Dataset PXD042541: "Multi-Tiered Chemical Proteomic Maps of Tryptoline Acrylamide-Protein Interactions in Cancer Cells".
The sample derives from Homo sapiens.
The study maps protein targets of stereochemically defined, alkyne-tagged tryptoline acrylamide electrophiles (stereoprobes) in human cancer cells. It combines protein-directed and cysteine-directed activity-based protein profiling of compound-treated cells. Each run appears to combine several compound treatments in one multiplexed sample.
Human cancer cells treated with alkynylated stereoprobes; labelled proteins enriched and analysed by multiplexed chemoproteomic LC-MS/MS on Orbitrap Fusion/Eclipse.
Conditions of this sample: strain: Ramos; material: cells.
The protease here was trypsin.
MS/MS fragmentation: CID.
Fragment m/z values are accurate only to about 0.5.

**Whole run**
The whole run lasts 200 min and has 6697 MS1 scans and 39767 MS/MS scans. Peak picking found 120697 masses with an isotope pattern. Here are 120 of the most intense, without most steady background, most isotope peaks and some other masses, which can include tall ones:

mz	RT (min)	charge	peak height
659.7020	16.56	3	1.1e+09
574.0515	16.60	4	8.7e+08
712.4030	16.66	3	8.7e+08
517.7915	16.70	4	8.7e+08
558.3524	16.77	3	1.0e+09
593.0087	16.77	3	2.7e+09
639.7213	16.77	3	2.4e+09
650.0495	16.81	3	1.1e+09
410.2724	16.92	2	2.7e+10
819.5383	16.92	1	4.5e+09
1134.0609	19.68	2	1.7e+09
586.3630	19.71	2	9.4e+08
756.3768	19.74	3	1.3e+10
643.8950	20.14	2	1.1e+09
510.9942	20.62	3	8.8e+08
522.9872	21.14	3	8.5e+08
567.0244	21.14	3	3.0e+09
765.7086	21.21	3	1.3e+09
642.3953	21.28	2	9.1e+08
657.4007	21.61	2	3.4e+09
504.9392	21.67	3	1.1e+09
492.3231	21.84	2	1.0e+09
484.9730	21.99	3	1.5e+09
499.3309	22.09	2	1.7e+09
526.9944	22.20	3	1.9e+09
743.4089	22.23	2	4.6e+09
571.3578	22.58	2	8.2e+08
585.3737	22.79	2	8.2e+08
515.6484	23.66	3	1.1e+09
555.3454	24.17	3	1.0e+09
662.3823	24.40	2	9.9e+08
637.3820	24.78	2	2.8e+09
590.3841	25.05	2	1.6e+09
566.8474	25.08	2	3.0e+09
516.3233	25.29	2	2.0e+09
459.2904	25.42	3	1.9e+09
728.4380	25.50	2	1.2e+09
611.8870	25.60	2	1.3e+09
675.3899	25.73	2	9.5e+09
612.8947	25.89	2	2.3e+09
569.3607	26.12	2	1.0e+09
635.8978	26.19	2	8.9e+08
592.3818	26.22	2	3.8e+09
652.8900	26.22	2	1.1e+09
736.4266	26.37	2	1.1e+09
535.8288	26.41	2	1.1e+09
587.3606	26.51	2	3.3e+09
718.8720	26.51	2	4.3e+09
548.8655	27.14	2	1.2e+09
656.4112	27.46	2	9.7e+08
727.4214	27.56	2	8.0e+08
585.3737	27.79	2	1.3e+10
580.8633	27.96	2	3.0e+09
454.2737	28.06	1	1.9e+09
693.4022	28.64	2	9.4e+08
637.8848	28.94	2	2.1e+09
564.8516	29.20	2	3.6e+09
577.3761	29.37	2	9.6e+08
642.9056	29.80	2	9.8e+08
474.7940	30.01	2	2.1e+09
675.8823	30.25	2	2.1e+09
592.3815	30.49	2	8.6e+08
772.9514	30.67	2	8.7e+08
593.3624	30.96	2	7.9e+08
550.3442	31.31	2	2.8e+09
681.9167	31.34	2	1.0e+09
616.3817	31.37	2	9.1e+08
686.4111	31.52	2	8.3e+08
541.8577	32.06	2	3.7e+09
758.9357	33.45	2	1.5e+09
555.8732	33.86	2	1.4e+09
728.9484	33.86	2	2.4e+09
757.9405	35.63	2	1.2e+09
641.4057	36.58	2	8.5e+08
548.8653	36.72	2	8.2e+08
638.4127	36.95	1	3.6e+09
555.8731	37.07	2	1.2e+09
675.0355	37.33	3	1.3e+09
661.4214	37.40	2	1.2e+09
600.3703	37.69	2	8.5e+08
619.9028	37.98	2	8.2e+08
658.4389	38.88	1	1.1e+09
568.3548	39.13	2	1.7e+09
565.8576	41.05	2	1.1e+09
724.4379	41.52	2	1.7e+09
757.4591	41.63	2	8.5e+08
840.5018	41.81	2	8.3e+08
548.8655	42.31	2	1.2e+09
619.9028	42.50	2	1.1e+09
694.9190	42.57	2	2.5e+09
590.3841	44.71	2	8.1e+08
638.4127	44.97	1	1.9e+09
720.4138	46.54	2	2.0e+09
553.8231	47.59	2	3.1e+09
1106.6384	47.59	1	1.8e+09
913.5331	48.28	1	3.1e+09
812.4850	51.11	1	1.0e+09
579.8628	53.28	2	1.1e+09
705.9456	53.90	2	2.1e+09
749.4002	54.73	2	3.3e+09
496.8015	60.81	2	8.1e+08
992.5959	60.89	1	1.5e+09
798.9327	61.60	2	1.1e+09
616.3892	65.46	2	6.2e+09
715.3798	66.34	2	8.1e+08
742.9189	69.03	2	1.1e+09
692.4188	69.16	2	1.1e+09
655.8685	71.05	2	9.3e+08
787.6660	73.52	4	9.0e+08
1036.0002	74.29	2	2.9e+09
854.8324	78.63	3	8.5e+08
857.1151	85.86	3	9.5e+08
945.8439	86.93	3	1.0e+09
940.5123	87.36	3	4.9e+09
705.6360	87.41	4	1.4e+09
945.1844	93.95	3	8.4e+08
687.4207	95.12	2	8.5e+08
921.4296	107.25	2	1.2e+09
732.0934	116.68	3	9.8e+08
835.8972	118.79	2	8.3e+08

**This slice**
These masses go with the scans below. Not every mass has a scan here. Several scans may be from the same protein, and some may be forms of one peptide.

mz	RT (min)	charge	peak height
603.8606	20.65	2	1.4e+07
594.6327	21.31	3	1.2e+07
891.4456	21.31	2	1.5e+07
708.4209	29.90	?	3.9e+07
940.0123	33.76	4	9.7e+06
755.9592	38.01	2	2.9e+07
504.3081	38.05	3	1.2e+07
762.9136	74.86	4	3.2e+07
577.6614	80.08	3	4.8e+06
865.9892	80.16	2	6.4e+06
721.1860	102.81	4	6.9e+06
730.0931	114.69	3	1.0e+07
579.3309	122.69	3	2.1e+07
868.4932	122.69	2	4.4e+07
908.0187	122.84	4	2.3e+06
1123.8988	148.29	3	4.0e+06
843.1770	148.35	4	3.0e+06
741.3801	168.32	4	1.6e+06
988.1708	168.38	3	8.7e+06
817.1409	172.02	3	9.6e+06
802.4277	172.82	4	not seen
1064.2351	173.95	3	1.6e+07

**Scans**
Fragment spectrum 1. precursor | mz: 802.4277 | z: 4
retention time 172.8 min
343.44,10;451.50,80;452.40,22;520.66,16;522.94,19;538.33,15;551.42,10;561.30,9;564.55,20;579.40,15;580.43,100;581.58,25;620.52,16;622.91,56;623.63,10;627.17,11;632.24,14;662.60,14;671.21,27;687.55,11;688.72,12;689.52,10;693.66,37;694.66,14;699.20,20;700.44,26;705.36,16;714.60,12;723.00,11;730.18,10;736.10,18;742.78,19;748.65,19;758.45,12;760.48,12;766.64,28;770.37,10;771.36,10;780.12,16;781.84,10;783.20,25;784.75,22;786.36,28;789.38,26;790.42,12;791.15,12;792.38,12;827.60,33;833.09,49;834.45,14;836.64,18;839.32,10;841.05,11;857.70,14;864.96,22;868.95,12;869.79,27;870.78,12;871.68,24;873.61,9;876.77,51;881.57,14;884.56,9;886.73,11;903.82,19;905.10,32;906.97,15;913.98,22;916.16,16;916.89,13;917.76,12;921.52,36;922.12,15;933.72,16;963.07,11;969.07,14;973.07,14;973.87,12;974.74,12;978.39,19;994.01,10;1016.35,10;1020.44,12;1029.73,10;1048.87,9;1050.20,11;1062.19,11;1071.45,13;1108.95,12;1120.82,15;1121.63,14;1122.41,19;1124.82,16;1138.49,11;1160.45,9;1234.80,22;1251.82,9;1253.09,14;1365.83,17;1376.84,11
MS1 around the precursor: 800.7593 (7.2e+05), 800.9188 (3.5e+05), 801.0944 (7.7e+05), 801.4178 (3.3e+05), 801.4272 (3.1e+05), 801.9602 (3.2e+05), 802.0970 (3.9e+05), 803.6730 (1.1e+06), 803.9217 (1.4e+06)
Sequences that fit:
1. (tmtpro)-M(ox)VYSTC(cam)SLNPIEDEAVIASLLEK(tmtpro) (prob. 99%)
From: RNA cytosine C(5)-methyltransferase NSUN2 (NSUN2, Q08J23)
Fragment annotation:
451.50: y1
580.43: y2
693.66: y3
1029.73: y16^2
551.42: b2
714.60: b3
1016.35: b15^2
1122.41: b17^2
884.56: b5-H2O
916.16: y14^2 or b13^2
1376.84: b9 or y10
581.58: y2+i
694.66: y3+i

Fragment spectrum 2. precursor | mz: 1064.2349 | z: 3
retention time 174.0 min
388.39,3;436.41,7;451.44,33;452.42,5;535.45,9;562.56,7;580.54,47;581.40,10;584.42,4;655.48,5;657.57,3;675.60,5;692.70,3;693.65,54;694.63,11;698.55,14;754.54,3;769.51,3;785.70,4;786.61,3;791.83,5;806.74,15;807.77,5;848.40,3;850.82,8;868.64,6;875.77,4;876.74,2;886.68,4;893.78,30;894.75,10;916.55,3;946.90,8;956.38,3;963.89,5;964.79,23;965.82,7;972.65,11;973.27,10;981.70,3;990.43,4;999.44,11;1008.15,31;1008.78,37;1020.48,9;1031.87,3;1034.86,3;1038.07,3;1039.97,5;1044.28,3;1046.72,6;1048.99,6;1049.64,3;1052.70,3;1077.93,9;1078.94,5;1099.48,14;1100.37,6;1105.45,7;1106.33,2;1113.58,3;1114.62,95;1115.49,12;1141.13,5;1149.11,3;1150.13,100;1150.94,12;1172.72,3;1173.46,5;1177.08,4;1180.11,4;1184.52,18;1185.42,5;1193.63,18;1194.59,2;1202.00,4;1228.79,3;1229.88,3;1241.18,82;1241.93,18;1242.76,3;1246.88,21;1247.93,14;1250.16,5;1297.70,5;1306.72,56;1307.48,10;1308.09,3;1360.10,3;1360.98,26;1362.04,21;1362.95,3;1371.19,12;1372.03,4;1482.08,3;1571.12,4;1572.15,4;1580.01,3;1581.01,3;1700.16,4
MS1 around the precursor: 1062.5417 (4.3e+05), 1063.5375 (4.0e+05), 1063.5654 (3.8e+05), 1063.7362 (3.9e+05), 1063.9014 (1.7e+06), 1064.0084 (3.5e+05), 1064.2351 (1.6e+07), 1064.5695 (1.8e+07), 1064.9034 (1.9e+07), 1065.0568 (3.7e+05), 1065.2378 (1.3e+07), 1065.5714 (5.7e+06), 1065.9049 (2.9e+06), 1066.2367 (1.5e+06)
Against scan 1, the neutral mass is about 16.00 Da lighter. The peaks in common include that scan's y1, y2 and y3. Shifted by that mass, divided by the ion's charge: scan 1's b2 to 535.45, b3 to 698.55, b15^2 to 1008.15.
Sequences that fit:
1. (tmtpro)-MVYSTC(cam)SLNPIEDEAVIASLLEK(tmtpro) (prob. 99%)
From: RNA cytosine C(5)-methyltransferase NSUN2 (NSUN2, Q08J23)
Fragment annotation:
451.44: y1
580.54: y2
693.65: y3
806.74: y4
893.78: y5
964.79: y6
1077.93: y7
1247.93: y9
973.27: y15^2
436.41: b1
535.45: b2
698.55: b3
785.70: b4
886.68: b5
1046.72: b6
1246.88: b8
1700.16: b12
972.65: b14^2
1008.15: b15^2
1371.19: b22^2
562.56: y2-H2O
675.60: y3-H2O
875.77: y5-H2O
868.64: b5-H2O
1228.79: b8-H2O
999.44: b15-H2O^2
1184.52: b19-H2O^2
452.42: y1+i
581.40: y2+i
694.63: y3+i
807.77: y4+i
894.75: y5+i
965.82: y6+i
1078.94: y7+i

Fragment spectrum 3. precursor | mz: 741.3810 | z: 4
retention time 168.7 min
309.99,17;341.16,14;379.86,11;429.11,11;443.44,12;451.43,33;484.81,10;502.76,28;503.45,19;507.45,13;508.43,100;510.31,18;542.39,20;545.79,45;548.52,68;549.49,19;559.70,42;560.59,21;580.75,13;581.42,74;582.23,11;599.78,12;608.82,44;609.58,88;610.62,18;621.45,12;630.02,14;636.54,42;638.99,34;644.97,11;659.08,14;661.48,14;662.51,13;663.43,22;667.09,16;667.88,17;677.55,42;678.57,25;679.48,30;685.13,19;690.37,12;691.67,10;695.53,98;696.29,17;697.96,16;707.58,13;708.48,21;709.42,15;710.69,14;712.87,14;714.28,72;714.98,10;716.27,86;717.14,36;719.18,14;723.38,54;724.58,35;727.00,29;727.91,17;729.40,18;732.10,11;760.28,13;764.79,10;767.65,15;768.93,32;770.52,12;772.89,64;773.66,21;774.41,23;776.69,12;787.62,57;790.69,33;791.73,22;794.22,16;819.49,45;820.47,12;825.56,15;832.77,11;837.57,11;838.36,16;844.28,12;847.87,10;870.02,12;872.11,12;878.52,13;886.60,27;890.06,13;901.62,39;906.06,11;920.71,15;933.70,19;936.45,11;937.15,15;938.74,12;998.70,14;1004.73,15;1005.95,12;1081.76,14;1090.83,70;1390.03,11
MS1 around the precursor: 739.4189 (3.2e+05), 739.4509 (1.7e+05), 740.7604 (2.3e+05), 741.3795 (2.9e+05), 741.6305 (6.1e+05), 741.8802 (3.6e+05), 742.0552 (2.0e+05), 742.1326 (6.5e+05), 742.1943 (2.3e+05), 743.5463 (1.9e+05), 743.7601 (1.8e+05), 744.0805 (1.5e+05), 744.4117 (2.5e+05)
Sequences that fit:
1. (tmtpro)-SAESPQDAADLFTDLENAFQGK(tmtpro) (prob. 99%)
From: Gamma-tubulin complex component 3 (TUBGCP3, Q96CW5)
Fragment annotation:
451.43: y1
508.43: y2
636.54: y3
663.43: y9^2
714.28: y10^2
787.62: y11^2
844.28: y12^2
901.62: y13^2
937.15: y14^2
679.48: b4
695.53: b11^2
768.93: b12^2
819.49: b13^2
933.70: b15^2
1090.83: b18^2
837.57: y5-NH3
661.48: b4-H2O
886.60: b6-H2O
1081.76: b18-H2O^2

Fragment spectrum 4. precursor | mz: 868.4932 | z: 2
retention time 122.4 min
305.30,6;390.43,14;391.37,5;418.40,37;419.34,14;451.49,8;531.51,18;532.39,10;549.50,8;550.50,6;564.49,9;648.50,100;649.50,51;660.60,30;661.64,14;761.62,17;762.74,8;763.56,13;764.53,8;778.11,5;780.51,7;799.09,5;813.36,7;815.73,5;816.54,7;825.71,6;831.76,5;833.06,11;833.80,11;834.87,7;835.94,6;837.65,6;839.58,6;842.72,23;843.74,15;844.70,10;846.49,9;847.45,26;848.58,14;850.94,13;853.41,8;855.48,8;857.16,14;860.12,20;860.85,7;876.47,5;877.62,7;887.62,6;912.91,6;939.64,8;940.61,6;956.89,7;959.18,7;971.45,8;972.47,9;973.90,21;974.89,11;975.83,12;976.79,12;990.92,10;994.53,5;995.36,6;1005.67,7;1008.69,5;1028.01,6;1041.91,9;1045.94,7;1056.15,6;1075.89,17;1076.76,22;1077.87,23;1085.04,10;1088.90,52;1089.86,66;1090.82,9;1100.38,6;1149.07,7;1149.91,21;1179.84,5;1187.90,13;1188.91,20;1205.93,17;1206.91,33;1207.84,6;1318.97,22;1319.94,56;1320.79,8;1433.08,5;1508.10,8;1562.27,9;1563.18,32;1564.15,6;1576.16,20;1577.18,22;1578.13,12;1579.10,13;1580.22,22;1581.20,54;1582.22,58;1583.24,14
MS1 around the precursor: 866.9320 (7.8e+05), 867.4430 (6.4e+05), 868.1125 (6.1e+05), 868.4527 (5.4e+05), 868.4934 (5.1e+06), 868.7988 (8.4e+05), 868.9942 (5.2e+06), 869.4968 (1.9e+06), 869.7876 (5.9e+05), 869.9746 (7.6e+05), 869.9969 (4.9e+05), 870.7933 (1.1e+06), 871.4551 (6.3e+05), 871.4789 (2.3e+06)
Sequences that fit:
1. (tmtpro)-LLETVIDVSTADR (prob. 99%)
From: Gem-associated protein 4 (GEMIN4, P57678)
Fragment annotation:
549.50: y5
648.50: y6
763.56: y7
876.47: y8
975.83: y9
1076.76: y10
1205.93: y11
1318.97: y12
418.40: b1
531.51: b2
660.60: b3
761.62: b4
860.85: b5
973.90: b6
1088.90: b7
1187.90: b8
842.72: b5-H2O
390.43: a1
419.34: b1+i
649.50: y6+i
661.64: b3+i
762.74: b4+i
764.53: y7+i
843.74: b5-H2O+i
974.89: b6+i

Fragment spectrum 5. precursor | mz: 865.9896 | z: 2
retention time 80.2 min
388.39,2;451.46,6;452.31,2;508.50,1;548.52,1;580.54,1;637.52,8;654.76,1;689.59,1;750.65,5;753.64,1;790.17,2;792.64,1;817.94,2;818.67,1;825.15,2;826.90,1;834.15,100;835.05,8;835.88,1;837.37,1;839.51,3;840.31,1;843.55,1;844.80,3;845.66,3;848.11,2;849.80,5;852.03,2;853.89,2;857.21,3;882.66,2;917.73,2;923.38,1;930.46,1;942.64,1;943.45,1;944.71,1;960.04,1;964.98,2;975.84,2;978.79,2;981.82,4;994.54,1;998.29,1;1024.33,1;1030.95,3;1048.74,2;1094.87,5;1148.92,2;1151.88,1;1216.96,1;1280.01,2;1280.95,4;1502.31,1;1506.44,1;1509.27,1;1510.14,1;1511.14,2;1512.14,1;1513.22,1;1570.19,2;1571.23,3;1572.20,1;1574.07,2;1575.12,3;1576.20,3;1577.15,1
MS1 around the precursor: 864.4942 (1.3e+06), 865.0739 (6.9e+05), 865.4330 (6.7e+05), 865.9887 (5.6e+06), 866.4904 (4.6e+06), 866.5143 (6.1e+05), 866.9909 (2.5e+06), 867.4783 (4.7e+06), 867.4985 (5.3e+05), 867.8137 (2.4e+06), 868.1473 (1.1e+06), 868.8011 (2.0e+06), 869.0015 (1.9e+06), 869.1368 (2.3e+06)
Sequences that fit:
1. (tmtpro)-M(ox)MGLEVLGEK(tmtpro) (prob. 95%)
From: RNA cytosine C(5)-methyltransferase NSUN2 (NSUN2, Q08J23)
Fragment annotation:
451.46: y1
637.52: y3
750.65: y4
849.80: y5
981.82: b6
1094.87: b7
1280.95: b9
857.21: precursor-H2O^2
452.31: y1+i

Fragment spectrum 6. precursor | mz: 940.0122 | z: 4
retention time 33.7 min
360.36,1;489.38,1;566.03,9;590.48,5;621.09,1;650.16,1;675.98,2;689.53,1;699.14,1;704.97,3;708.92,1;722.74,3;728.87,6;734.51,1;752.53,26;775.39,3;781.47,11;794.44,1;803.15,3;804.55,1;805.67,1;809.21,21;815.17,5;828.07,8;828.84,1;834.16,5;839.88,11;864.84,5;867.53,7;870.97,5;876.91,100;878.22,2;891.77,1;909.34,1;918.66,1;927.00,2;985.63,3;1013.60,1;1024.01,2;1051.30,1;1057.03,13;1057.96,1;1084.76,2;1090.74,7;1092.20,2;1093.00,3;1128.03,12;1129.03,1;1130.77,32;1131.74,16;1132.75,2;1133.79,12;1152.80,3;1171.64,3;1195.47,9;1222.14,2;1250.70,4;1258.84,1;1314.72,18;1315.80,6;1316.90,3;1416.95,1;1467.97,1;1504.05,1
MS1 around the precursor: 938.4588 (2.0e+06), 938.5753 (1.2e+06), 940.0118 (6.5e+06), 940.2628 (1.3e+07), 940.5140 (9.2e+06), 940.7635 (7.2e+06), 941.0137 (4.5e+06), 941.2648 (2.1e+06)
Sequences that fit:
1. (tmtpro)-K(tmtpro)K(tmtpro)EGVILTNESAASTGQPDNDVTEGQR (prob. 99%)
From: RNA cytosine C(5)-methyltransferase NSUN2 (NSUN2, Q08J23)
Fragment annotation:
590.48: y5
1130.77: y10
566.03: y10^2
1128.03: b13^2
1171.64: b14^2
781.47: b14^3
1222.14: b15^2
1250.70: b16^2
834.16: b16^3
1314.72: b17^2
876.91: b17^3
1195.47: b26^3
809.21: b15-H2O^3
752.53: y14^2 or b13^3
1057.03: b11^2 or b22^3
1131.74: y10+i

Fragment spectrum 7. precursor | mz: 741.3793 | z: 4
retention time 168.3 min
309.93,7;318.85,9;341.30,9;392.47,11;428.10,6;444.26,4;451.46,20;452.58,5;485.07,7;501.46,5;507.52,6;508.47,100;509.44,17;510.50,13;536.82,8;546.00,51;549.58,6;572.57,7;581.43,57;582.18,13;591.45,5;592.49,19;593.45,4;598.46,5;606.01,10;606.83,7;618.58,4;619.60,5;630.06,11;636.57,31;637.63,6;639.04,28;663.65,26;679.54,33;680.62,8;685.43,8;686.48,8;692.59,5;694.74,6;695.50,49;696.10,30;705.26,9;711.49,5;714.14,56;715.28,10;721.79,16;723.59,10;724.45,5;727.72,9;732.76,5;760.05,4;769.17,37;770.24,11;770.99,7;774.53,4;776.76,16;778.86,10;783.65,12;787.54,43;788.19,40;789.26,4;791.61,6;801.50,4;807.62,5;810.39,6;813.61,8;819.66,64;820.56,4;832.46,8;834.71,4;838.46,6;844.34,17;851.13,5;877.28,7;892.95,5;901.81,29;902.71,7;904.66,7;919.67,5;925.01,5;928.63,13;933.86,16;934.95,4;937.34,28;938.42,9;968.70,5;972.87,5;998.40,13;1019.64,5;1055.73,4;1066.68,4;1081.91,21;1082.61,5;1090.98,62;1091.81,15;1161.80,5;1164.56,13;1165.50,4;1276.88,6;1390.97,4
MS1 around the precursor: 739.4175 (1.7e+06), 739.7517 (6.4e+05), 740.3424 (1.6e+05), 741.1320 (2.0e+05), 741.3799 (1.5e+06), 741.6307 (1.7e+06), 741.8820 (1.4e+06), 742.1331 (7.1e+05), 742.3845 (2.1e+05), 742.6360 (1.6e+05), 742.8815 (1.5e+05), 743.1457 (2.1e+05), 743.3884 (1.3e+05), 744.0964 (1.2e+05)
Same precursor as scan 3 and at about the same time. Shared peaks include scan 3's y2, y3, y9^2, y10^2, y11^2, y12^2, y13^2 and y14^2.
Sequences that fit:
1. (tmtpro)-SAESPQDAADLFTDLENAFQGK(tmtpro) (prob. 99%)
From: Gamma-tubulin complex component 3 (TUBGCP3, Q96CW5)
Fragment annotation:
451.46: y1
508.47: y2
636.57: y3
318.85: y3^2
783.65: y4
968.70: y6
606.01: y8^2
663.65: y9^2
714.14: y10^2
787.54: y11^2
844.34: y12^2
901.81: y13^2
937.34: y14^2
972.87: y15^2
592.49: b3
679.54: b4
904.66: b6
1019.64: b7
546.00: b8^2
1161.80: b9
581.43: b9^2
1276.88: b10
639.04: b10^2
695.50: b11^2
769.17: b12^2
819.66: b13^2
933.86: b15^2
998.40: b16^2
1090.98: b18^2
618.58: y3-H2O
760.05: b12-H2O^2
1081.91: b18-H2O^2
392.47: b1 or y4^2
452.58: y1+i
509.44: y2+i
593.45: b3+i
637.63: y3+i
680.62: b4+i

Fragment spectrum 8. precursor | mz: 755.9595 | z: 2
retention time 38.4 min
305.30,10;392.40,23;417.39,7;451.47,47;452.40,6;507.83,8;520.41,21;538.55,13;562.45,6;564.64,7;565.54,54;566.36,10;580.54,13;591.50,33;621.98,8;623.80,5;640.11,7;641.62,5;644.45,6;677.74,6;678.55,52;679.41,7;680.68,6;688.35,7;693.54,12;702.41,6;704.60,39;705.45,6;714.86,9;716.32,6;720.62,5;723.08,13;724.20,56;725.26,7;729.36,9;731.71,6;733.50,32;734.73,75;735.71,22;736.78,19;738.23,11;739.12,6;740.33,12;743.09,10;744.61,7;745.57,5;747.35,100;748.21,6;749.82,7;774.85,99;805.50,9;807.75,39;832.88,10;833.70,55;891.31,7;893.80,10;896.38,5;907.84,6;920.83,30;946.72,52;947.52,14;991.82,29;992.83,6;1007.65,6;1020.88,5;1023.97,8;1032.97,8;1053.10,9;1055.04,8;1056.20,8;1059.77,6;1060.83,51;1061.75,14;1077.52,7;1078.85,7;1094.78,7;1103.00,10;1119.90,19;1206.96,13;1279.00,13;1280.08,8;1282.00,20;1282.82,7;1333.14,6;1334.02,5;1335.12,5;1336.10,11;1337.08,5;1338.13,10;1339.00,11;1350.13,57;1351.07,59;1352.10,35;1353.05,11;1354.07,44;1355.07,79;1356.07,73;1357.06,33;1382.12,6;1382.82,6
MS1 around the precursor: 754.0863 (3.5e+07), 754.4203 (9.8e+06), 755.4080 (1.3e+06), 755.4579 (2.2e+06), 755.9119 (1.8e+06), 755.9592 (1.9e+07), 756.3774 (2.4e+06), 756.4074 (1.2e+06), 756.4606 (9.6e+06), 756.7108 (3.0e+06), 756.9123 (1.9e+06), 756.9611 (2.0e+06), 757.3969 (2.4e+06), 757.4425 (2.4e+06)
Sequences that fit:
1. (tmtpro)-SQALELNK(tmtpro) (prob. 99%)
From: E3 ubiquitin-protein ligase BRE1B (RNF40, O75150)
Fragment annotation:
451.47: y1
565.54: y2
678.55: y3
807.75: y4
920.83: y5
991.82: y6
1119.90: y7
392.40: b1
520.41: b2
591.50: b3
704.60: b4
833.70: b5
946.72: b6
1060.83: b7
747.35: precursor-H2O^2
452.40: y1+i
566.36: y2+i
679.41: y3+i
705.45: b4+i
992.83: y6+i
1061.75: b7+i

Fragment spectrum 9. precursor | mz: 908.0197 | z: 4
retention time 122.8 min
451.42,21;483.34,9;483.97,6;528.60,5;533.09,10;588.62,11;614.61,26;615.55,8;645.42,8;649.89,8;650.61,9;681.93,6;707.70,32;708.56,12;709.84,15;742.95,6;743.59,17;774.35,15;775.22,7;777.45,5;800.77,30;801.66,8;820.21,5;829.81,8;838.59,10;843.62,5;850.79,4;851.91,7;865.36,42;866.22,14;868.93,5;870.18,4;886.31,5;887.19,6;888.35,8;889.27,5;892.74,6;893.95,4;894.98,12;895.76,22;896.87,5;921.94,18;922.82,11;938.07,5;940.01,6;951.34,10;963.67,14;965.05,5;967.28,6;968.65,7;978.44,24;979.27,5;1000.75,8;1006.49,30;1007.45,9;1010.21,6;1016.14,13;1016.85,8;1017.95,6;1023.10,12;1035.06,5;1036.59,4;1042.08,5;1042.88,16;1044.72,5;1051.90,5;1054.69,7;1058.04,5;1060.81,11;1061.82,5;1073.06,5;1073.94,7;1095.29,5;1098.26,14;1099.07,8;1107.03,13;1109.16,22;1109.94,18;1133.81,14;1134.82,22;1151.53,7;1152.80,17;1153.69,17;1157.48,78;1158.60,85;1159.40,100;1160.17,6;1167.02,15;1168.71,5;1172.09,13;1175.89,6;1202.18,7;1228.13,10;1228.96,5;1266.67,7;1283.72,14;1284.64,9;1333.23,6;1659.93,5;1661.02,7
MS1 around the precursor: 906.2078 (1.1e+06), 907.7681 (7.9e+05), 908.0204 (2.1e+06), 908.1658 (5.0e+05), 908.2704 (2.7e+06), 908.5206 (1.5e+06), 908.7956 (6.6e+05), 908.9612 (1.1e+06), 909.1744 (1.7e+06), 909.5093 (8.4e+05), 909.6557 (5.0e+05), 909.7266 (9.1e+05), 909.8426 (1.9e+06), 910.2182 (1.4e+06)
Sequences that fit:
1. (tmtpro)-K(tmtpro)VEVYADADEILQEEIK(tmtpro)EYK(tmtpro) (prob. 99%)
From: E3 ubiquitin-protein ligase BRE1B (RNF40, O75150)
Fragment annotation:
451.42: y1
614.61: y2
743.59: y3
1175.89: y4
588.62: y4^2
774.35: y7^2
894.98: y9^2
951.34: y10^2
483.34: b3^2
533.09: b4^2
707.70: b7^2
800.77: b9^2
865.36: b10^2
921.94: b11^2
978.44: b12^2
1107.03: b14^2
1157.48: y14-H2O^2
1228.13: b16^2 or b5
615.55: y2+i

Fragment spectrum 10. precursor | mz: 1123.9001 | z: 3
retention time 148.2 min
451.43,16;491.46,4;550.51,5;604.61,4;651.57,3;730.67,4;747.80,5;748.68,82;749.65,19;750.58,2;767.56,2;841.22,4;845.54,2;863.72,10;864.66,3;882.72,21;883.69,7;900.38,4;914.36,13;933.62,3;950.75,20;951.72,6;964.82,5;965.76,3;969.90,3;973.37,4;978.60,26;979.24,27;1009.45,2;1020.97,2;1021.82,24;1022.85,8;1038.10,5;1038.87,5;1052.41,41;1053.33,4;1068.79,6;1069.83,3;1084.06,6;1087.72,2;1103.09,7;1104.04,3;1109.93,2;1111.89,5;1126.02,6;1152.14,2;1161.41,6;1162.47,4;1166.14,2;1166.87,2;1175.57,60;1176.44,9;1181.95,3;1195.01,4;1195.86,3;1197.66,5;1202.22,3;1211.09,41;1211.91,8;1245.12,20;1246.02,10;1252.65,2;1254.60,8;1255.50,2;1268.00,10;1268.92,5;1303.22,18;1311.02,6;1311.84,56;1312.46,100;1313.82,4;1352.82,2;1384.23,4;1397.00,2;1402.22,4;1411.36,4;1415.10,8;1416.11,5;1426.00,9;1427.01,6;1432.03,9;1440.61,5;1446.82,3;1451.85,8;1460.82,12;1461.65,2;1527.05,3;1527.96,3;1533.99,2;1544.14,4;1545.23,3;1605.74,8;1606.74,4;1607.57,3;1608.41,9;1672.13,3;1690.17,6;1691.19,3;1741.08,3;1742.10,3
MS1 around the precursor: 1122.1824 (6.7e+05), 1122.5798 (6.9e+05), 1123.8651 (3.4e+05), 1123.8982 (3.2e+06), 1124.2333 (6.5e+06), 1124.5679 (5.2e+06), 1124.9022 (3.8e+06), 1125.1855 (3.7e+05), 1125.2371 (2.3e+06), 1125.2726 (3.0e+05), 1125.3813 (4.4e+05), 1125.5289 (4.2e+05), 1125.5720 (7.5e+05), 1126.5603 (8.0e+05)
Sequences that fit:
1. (tmtpro)-WIYDGELEDTYHEFFVASDPTVK(tmtpro) (prob. 99%)
From: Gamma-tubulin complex component 3 (TUBGCP3, Q96CW5)
Fragment annotation:
451.43: y1
550.51: y2
651.57: y3
748.68: y4
863.72: y5
950.75: y6
1021.82: y7
1268.00: y9
1415.10: y10
1544.14: y11
841.22: y12^2
973.37: y14^2
491.46: b1
604.61: b2
767.56: b3
882.72: b4
1068.79: b6
1181.95: b7
1426.00: b9
914.36: b12^2
978.60: b13^2
1052.41: b14^2
1311.84: b19^2
1397.00: y10-H2O
883.69: b4+i
951.72: y6+i
1022.85: y7+i
1069.83: b6+i
1268.92: y9+i
1416.11: y10+i
1427.01: b9+i
1545.23: y11+i

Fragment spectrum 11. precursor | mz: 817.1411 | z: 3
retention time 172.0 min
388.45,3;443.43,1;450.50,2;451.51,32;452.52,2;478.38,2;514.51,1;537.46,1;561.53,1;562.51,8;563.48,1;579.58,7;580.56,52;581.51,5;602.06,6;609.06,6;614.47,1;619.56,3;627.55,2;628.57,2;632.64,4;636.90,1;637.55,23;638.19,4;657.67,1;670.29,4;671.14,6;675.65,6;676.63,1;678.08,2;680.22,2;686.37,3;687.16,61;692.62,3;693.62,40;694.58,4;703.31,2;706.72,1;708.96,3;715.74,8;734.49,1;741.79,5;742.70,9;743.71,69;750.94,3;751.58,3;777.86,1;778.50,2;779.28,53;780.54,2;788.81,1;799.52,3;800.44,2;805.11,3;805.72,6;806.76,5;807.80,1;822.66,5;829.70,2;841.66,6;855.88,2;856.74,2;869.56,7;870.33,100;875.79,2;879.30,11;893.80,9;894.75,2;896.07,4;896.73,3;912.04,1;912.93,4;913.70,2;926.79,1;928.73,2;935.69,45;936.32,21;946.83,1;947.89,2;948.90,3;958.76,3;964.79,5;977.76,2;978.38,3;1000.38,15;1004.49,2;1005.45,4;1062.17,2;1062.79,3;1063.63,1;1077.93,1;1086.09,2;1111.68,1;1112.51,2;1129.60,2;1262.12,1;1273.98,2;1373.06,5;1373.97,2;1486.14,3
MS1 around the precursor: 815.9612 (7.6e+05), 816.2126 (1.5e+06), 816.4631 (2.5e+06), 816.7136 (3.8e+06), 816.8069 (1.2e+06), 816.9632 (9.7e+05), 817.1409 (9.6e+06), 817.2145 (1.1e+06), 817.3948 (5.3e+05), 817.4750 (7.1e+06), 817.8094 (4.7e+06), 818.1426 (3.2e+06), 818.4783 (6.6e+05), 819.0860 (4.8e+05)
Compared with scan 2, this peptide measures about 741.28 Da lighter. The peaks in common include scan 2's y1, y2, y3, y5 and y6. Moved by the same mass, divided by the ion's charge: scan 2's b12 to 958.76 (b6 here), b14^2 to 602.06 (b8^2 here), b15^2 to 637.55 (b9^2 here), b22^2 to 1000.38 (b16^2 here).
Sequences that fit:
1. (tmtpro)-SLNPIEDEAVIASLLEK(tmtpro) (prob. 99%)
From: RNA cytosine C(5)-methyltransferase NSUN2 (NSUN2, Q08J23)
Fragment annotation:
451.51: y1
580.56: y2
693.62: y3
893.80: y5
964.79: y6
619.56: b3
958.76: b6
602.06: b8^2
1273.98: b9
637.55: b9^2
1373.06: b10
687.16: b10^2
1486.14: b11
743.71: b11^2
779.28: b12^2
822.66: b13^2
879.30: b14^2
935.69: b15^2
1000.38: b16^2
562.51: y2-H2O
675.65: y3-H2O
870.33: b14-H2O^2
452.52: y1+i
563.48: y2-H2O+i
581.51: y2+i
676.63: y3-H2O+i
694.58: y3+i
894.75: y5+i
1373.97: b10+i

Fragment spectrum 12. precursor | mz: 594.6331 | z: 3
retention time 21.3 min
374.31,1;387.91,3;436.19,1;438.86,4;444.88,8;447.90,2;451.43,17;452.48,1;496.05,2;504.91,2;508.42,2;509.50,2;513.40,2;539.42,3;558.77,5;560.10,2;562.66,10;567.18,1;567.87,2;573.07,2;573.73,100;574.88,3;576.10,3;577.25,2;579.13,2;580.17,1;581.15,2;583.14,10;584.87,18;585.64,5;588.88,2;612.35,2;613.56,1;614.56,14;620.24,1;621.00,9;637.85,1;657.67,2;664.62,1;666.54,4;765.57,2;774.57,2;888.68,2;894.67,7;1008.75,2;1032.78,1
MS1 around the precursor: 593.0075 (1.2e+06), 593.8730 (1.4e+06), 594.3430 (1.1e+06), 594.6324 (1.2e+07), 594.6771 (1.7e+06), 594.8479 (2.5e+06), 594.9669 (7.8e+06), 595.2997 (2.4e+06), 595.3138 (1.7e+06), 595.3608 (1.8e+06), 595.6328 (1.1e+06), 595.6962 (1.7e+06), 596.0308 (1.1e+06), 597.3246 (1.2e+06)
Sequences that fit:
1. (tmtpro)-MNNTENC(cam)YK(tmtpro) (prob. 99%)
From: Gamma-tubulin complex component 3 (TUBGCP3, Q96CW5)
Fragment annotation:
451.43: y1
614.56: y2
387.91: y3^2
444.88: y4^2
765.57: b4
894.67: b5
584.87: b7^2
666.54: b8^2
438.86: b5-H2O^2
496.05: b6-H2O^2
452.48: y1+i

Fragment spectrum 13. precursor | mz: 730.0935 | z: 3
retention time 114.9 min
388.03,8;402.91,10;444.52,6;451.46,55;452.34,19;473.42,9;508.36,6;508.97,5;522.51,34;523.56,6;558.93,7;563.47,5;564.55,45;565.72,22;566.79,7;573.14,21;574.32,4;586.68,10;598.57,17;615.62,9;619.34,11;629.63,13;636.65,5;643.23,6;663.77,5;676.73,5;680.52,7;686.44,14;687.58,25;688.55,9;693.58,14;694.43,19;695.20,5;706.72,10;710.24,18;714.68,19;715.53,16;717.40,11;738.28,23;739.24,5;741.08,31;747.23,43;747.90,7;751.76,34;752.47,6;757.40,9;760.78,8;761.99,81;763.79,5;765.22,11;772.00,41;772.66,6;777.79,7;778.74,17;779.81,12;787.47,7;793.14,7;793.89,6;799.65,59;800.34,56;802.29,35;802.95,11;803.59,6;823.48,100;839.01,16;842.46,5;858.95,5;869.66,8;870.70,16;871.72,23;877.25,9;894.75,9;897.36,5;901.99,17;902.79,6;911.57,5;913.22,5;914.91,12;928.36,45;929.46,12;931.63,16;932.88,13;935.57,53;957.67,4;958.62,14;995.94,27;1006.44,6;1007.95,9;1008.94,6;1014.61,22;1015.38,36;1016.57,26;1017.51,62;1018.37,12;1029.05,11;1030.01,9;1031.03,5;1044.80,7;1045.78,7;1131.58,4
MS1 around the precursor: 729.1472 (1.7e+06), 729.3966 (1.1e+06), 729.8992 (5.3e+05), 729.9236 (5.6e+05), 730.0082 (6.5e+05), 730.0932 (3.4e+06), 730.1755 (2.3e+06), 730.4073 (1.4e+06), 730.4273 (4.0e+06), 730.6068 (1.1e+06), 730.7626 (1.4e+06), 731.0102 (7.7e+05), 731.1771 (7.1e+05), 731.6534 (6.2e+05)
Sequences that fit:
1. (tmtpro)-LRTEVIQLEDTLAQVR (prob. 99%)
From: E3 ubiquitin-protein ligase BRE1B (RNF40, O75150) (or a close relative)
Fragment annotation:
473.42: y4
802.29: y7
522.51: y9^2
586.68: y10^2
757.40: y13^2
402.91: b4^2
629.63: b8^2
751.76: b10^2

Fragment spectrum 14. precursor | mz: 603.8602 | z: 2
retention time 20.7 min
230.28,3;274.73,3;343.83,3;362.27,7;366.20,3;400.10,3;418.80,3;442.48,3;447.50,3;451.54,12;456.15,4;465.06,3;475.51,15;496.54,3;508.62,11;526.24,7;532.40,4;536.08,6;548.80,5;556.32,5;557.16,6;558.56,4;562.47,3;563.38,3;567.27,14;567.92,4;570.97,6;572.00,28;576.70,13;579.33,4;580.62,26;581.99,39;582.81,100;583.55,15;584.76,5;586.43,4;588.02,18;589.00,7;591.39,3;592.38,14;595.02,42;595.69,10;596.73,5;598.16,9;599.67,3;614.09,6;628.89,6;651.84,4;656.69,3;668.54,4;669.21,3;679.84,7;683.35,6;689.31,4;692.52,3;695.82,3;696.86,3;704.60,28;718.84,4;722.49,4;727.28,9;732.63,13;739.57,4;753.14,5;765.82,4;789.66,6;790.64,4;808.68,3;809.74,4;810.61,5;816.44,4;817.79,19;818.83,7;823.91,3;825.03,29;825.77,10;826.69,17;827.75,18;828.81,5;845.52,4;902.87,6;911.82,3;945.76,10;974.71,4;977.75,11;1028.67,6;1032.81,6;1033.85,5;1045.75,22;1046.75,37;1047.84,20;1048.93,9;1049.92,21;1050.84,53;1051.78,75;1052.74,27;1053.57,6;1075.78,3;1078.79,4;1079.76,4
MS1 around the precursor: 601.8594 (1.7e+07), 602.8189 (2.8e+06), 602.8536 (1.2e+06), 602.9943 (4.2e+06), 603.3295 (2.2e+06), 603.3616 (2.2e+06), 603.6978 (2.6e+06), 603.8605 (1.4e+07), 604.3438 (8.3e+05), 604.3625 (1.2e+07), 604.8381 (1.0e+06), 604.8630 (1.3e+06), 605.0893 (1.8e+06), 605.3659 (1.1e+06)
Sequences that fit:
1. (tmtpro)-GLTQIQSR (prob. 90%)
From: Gem-associated protein 4 (GEMIN4, P57678)
Fragment annotation:
732.63: y6
475.51: b2
576.70: b3
704.60: b4
817.79: b5
945.76: b6
1032.81: b7
827.75: y7-H2O
558.56: b3-H2O
447.50: a2
595.02: precursor-H2O^2
818.83: b5+i
828.81: y7-H2O+i

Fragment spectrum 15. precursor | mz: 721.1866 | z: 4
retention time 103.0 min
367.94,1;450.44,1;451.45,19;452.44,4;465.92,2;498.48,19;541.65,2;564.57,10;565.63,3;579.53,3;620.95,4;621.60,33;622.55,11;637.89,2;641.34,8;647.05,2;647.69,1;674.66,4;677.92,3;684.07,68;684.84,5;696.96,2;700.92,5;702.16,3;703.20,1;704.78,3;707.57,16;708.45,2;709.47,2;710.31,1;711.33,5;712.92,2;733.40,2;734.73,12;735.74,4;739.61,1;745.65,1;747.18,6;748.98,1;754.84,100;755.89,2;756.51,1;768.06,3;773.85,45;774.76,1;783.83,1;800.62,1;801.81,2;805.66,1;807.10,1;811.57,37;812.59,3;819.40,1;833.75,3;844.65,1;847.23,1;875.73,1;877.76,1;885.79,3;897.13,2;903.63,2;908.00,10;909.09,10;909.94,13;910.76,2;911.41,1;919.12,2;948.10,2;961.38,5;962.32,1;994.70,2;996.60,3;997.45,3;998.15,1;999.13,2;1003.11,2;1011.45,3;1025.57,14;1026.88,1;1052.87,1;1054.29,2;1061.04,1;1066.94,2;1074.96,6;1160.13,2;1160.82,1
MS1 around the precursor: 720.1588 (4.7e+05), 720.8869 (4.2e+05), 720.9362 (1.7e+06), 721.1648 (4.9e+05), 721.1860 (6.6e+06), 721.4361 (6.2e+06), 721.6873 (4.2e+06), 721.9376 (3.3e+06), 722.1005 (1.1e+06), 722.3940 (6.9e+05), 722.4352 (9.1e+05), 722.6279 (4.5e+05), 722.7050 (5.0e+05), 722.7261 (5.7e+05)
Sequences that fit:
1. (tmtpro)-LLREEK(tmtpro)DELGEQVLGLK(tmtpro) (prob. 98%)
From: E3 ubiquitin-protein ligase BRE1B (RNF40, O75150)
Fragment annotation:
451.45: y1
564.57: y2
621.60: y3
734.73: y4
833.75: y5
747.18: b7^2
1025.57: b12^2
684.07: b12^3
1074.96: b13^2
754.84: b14^3
773.85: b15^3
811.57: b8^2 or b16^3
452.44: y1+i
565.63: y2+i
622.55: y3+i
735.74: y4+i

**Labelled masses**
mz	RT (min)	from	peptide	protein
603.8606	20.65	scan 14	(tmtpro)-GLTQIQSR	GEMIN4
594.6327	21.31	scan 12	(tmtpro)-MNNTENC(cam)YK(tmtpro)	TUBGCP3
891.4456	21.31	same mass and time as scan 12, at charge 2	(tmtpro)-MNNTENC(cam)YK(tmtpro)	TUBGCP3
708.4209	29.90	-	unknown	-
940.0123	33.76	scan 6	(tmtpro)-K(tmtpro)K(tmtpro)EGVILTNESAASTGQPDNDVTEGQR	NSUN2
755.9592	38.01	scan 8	(tmtpro)-SQALELNK(tmtpro)	RNF40
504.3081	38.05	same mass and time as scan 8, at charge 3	(tmtpro)-SQALELNK(tmtpro)	RNF40
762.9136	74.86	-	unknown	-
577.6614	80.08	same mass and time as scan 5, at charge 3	(tmtpro)-M(ox)MGLEVLGEK(tmtpro)	NSUN2
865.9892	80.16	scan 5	(tmtpro)-M(ox)MGLEVLGEK(tmtpro)	NSUN2
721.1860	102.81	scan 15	(tmtpro)-LLREEK(tmtpro)DELGEQVLGLK(tmtpro)	RNF40
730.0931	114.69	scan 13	(tmtpro)-LRTEVIQLEDTLAQVR	RNF40 (or a close relative)
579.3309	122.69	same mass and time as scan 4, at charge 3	(tmtpro)-LLETVIDVSTADR	GEMIN4
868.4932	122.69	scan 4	(tmtpro)-LLETVIDVSTADR	GEMIN4
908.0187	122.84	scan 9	(tmtpro)-K(tmtpro)VEVYADADEILQEEIK(tmtpro)EYK(tmtpro)	RNF40
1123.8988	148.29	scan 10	(tmtpro)-WIYDGELEDTYHEFFVASDPTVK(tmtpro)	TUBGCP3
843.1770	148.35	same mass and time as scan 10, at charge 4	(tmtpro)-WIYDGELEDTYHEFFVASDPTVK(tmtpro)	TUBGCP3
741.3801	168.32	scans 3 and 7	(tmtpro)-SAESPQDAADLFTDLENAFQGK(tmtpro)	TUBGCP3
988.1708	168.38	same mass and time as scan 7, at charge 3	(tmtpro)-SAESPQDAADLFTDLENAFQGK(tmtpro)	TUBGCP3
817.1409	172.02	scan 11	(tmtpro)-SLNPIEDEAVIASLLEK(tmtpro)	NSUN2
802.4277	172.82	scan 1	(tmtpro)-M(ox)VYSTC(cam)SLNPIEDEAVIASLLEK(tmtpro)	NSUN2
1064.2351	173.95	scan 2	(tmtpro)-MVYSTC(cam)SLNPIEDEAVIASLLEK(tmtpro)	NSUN2

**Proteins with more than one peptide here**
- Scans 1, 2, 5, 6 and 11: 4 peptides of RNA cytosine C(5)-methyltransferase NSUN2 (NSUN2, Q08J23). These scans cover residues 316-338 and 701-737 of its 767 residues.
- Scans 3, 7, 10 and 12: 3 peptides of Gamma-tubulin complex component 3 (TUBGCP3, Q96CW5). These scans cover residues 268-276, 433-455 and 512-533 of its 907 residues.
- Scans 4 and 14: 2 peptides of Gem-associated protein 4 (GEMIN4, P57678). These scans cover residues 222-229 and 457-469 of its 1058 residues.
- Scans 8, 9, 13 and 15: 4 peptides of E3 ubiquitin-protein ligase BRE1B (RNF40, O75150). These scans cover residues 441-456, 802-818, 853-860 and 924-943 of its 1001 residues. 1 of the peptides could also come from a close relative.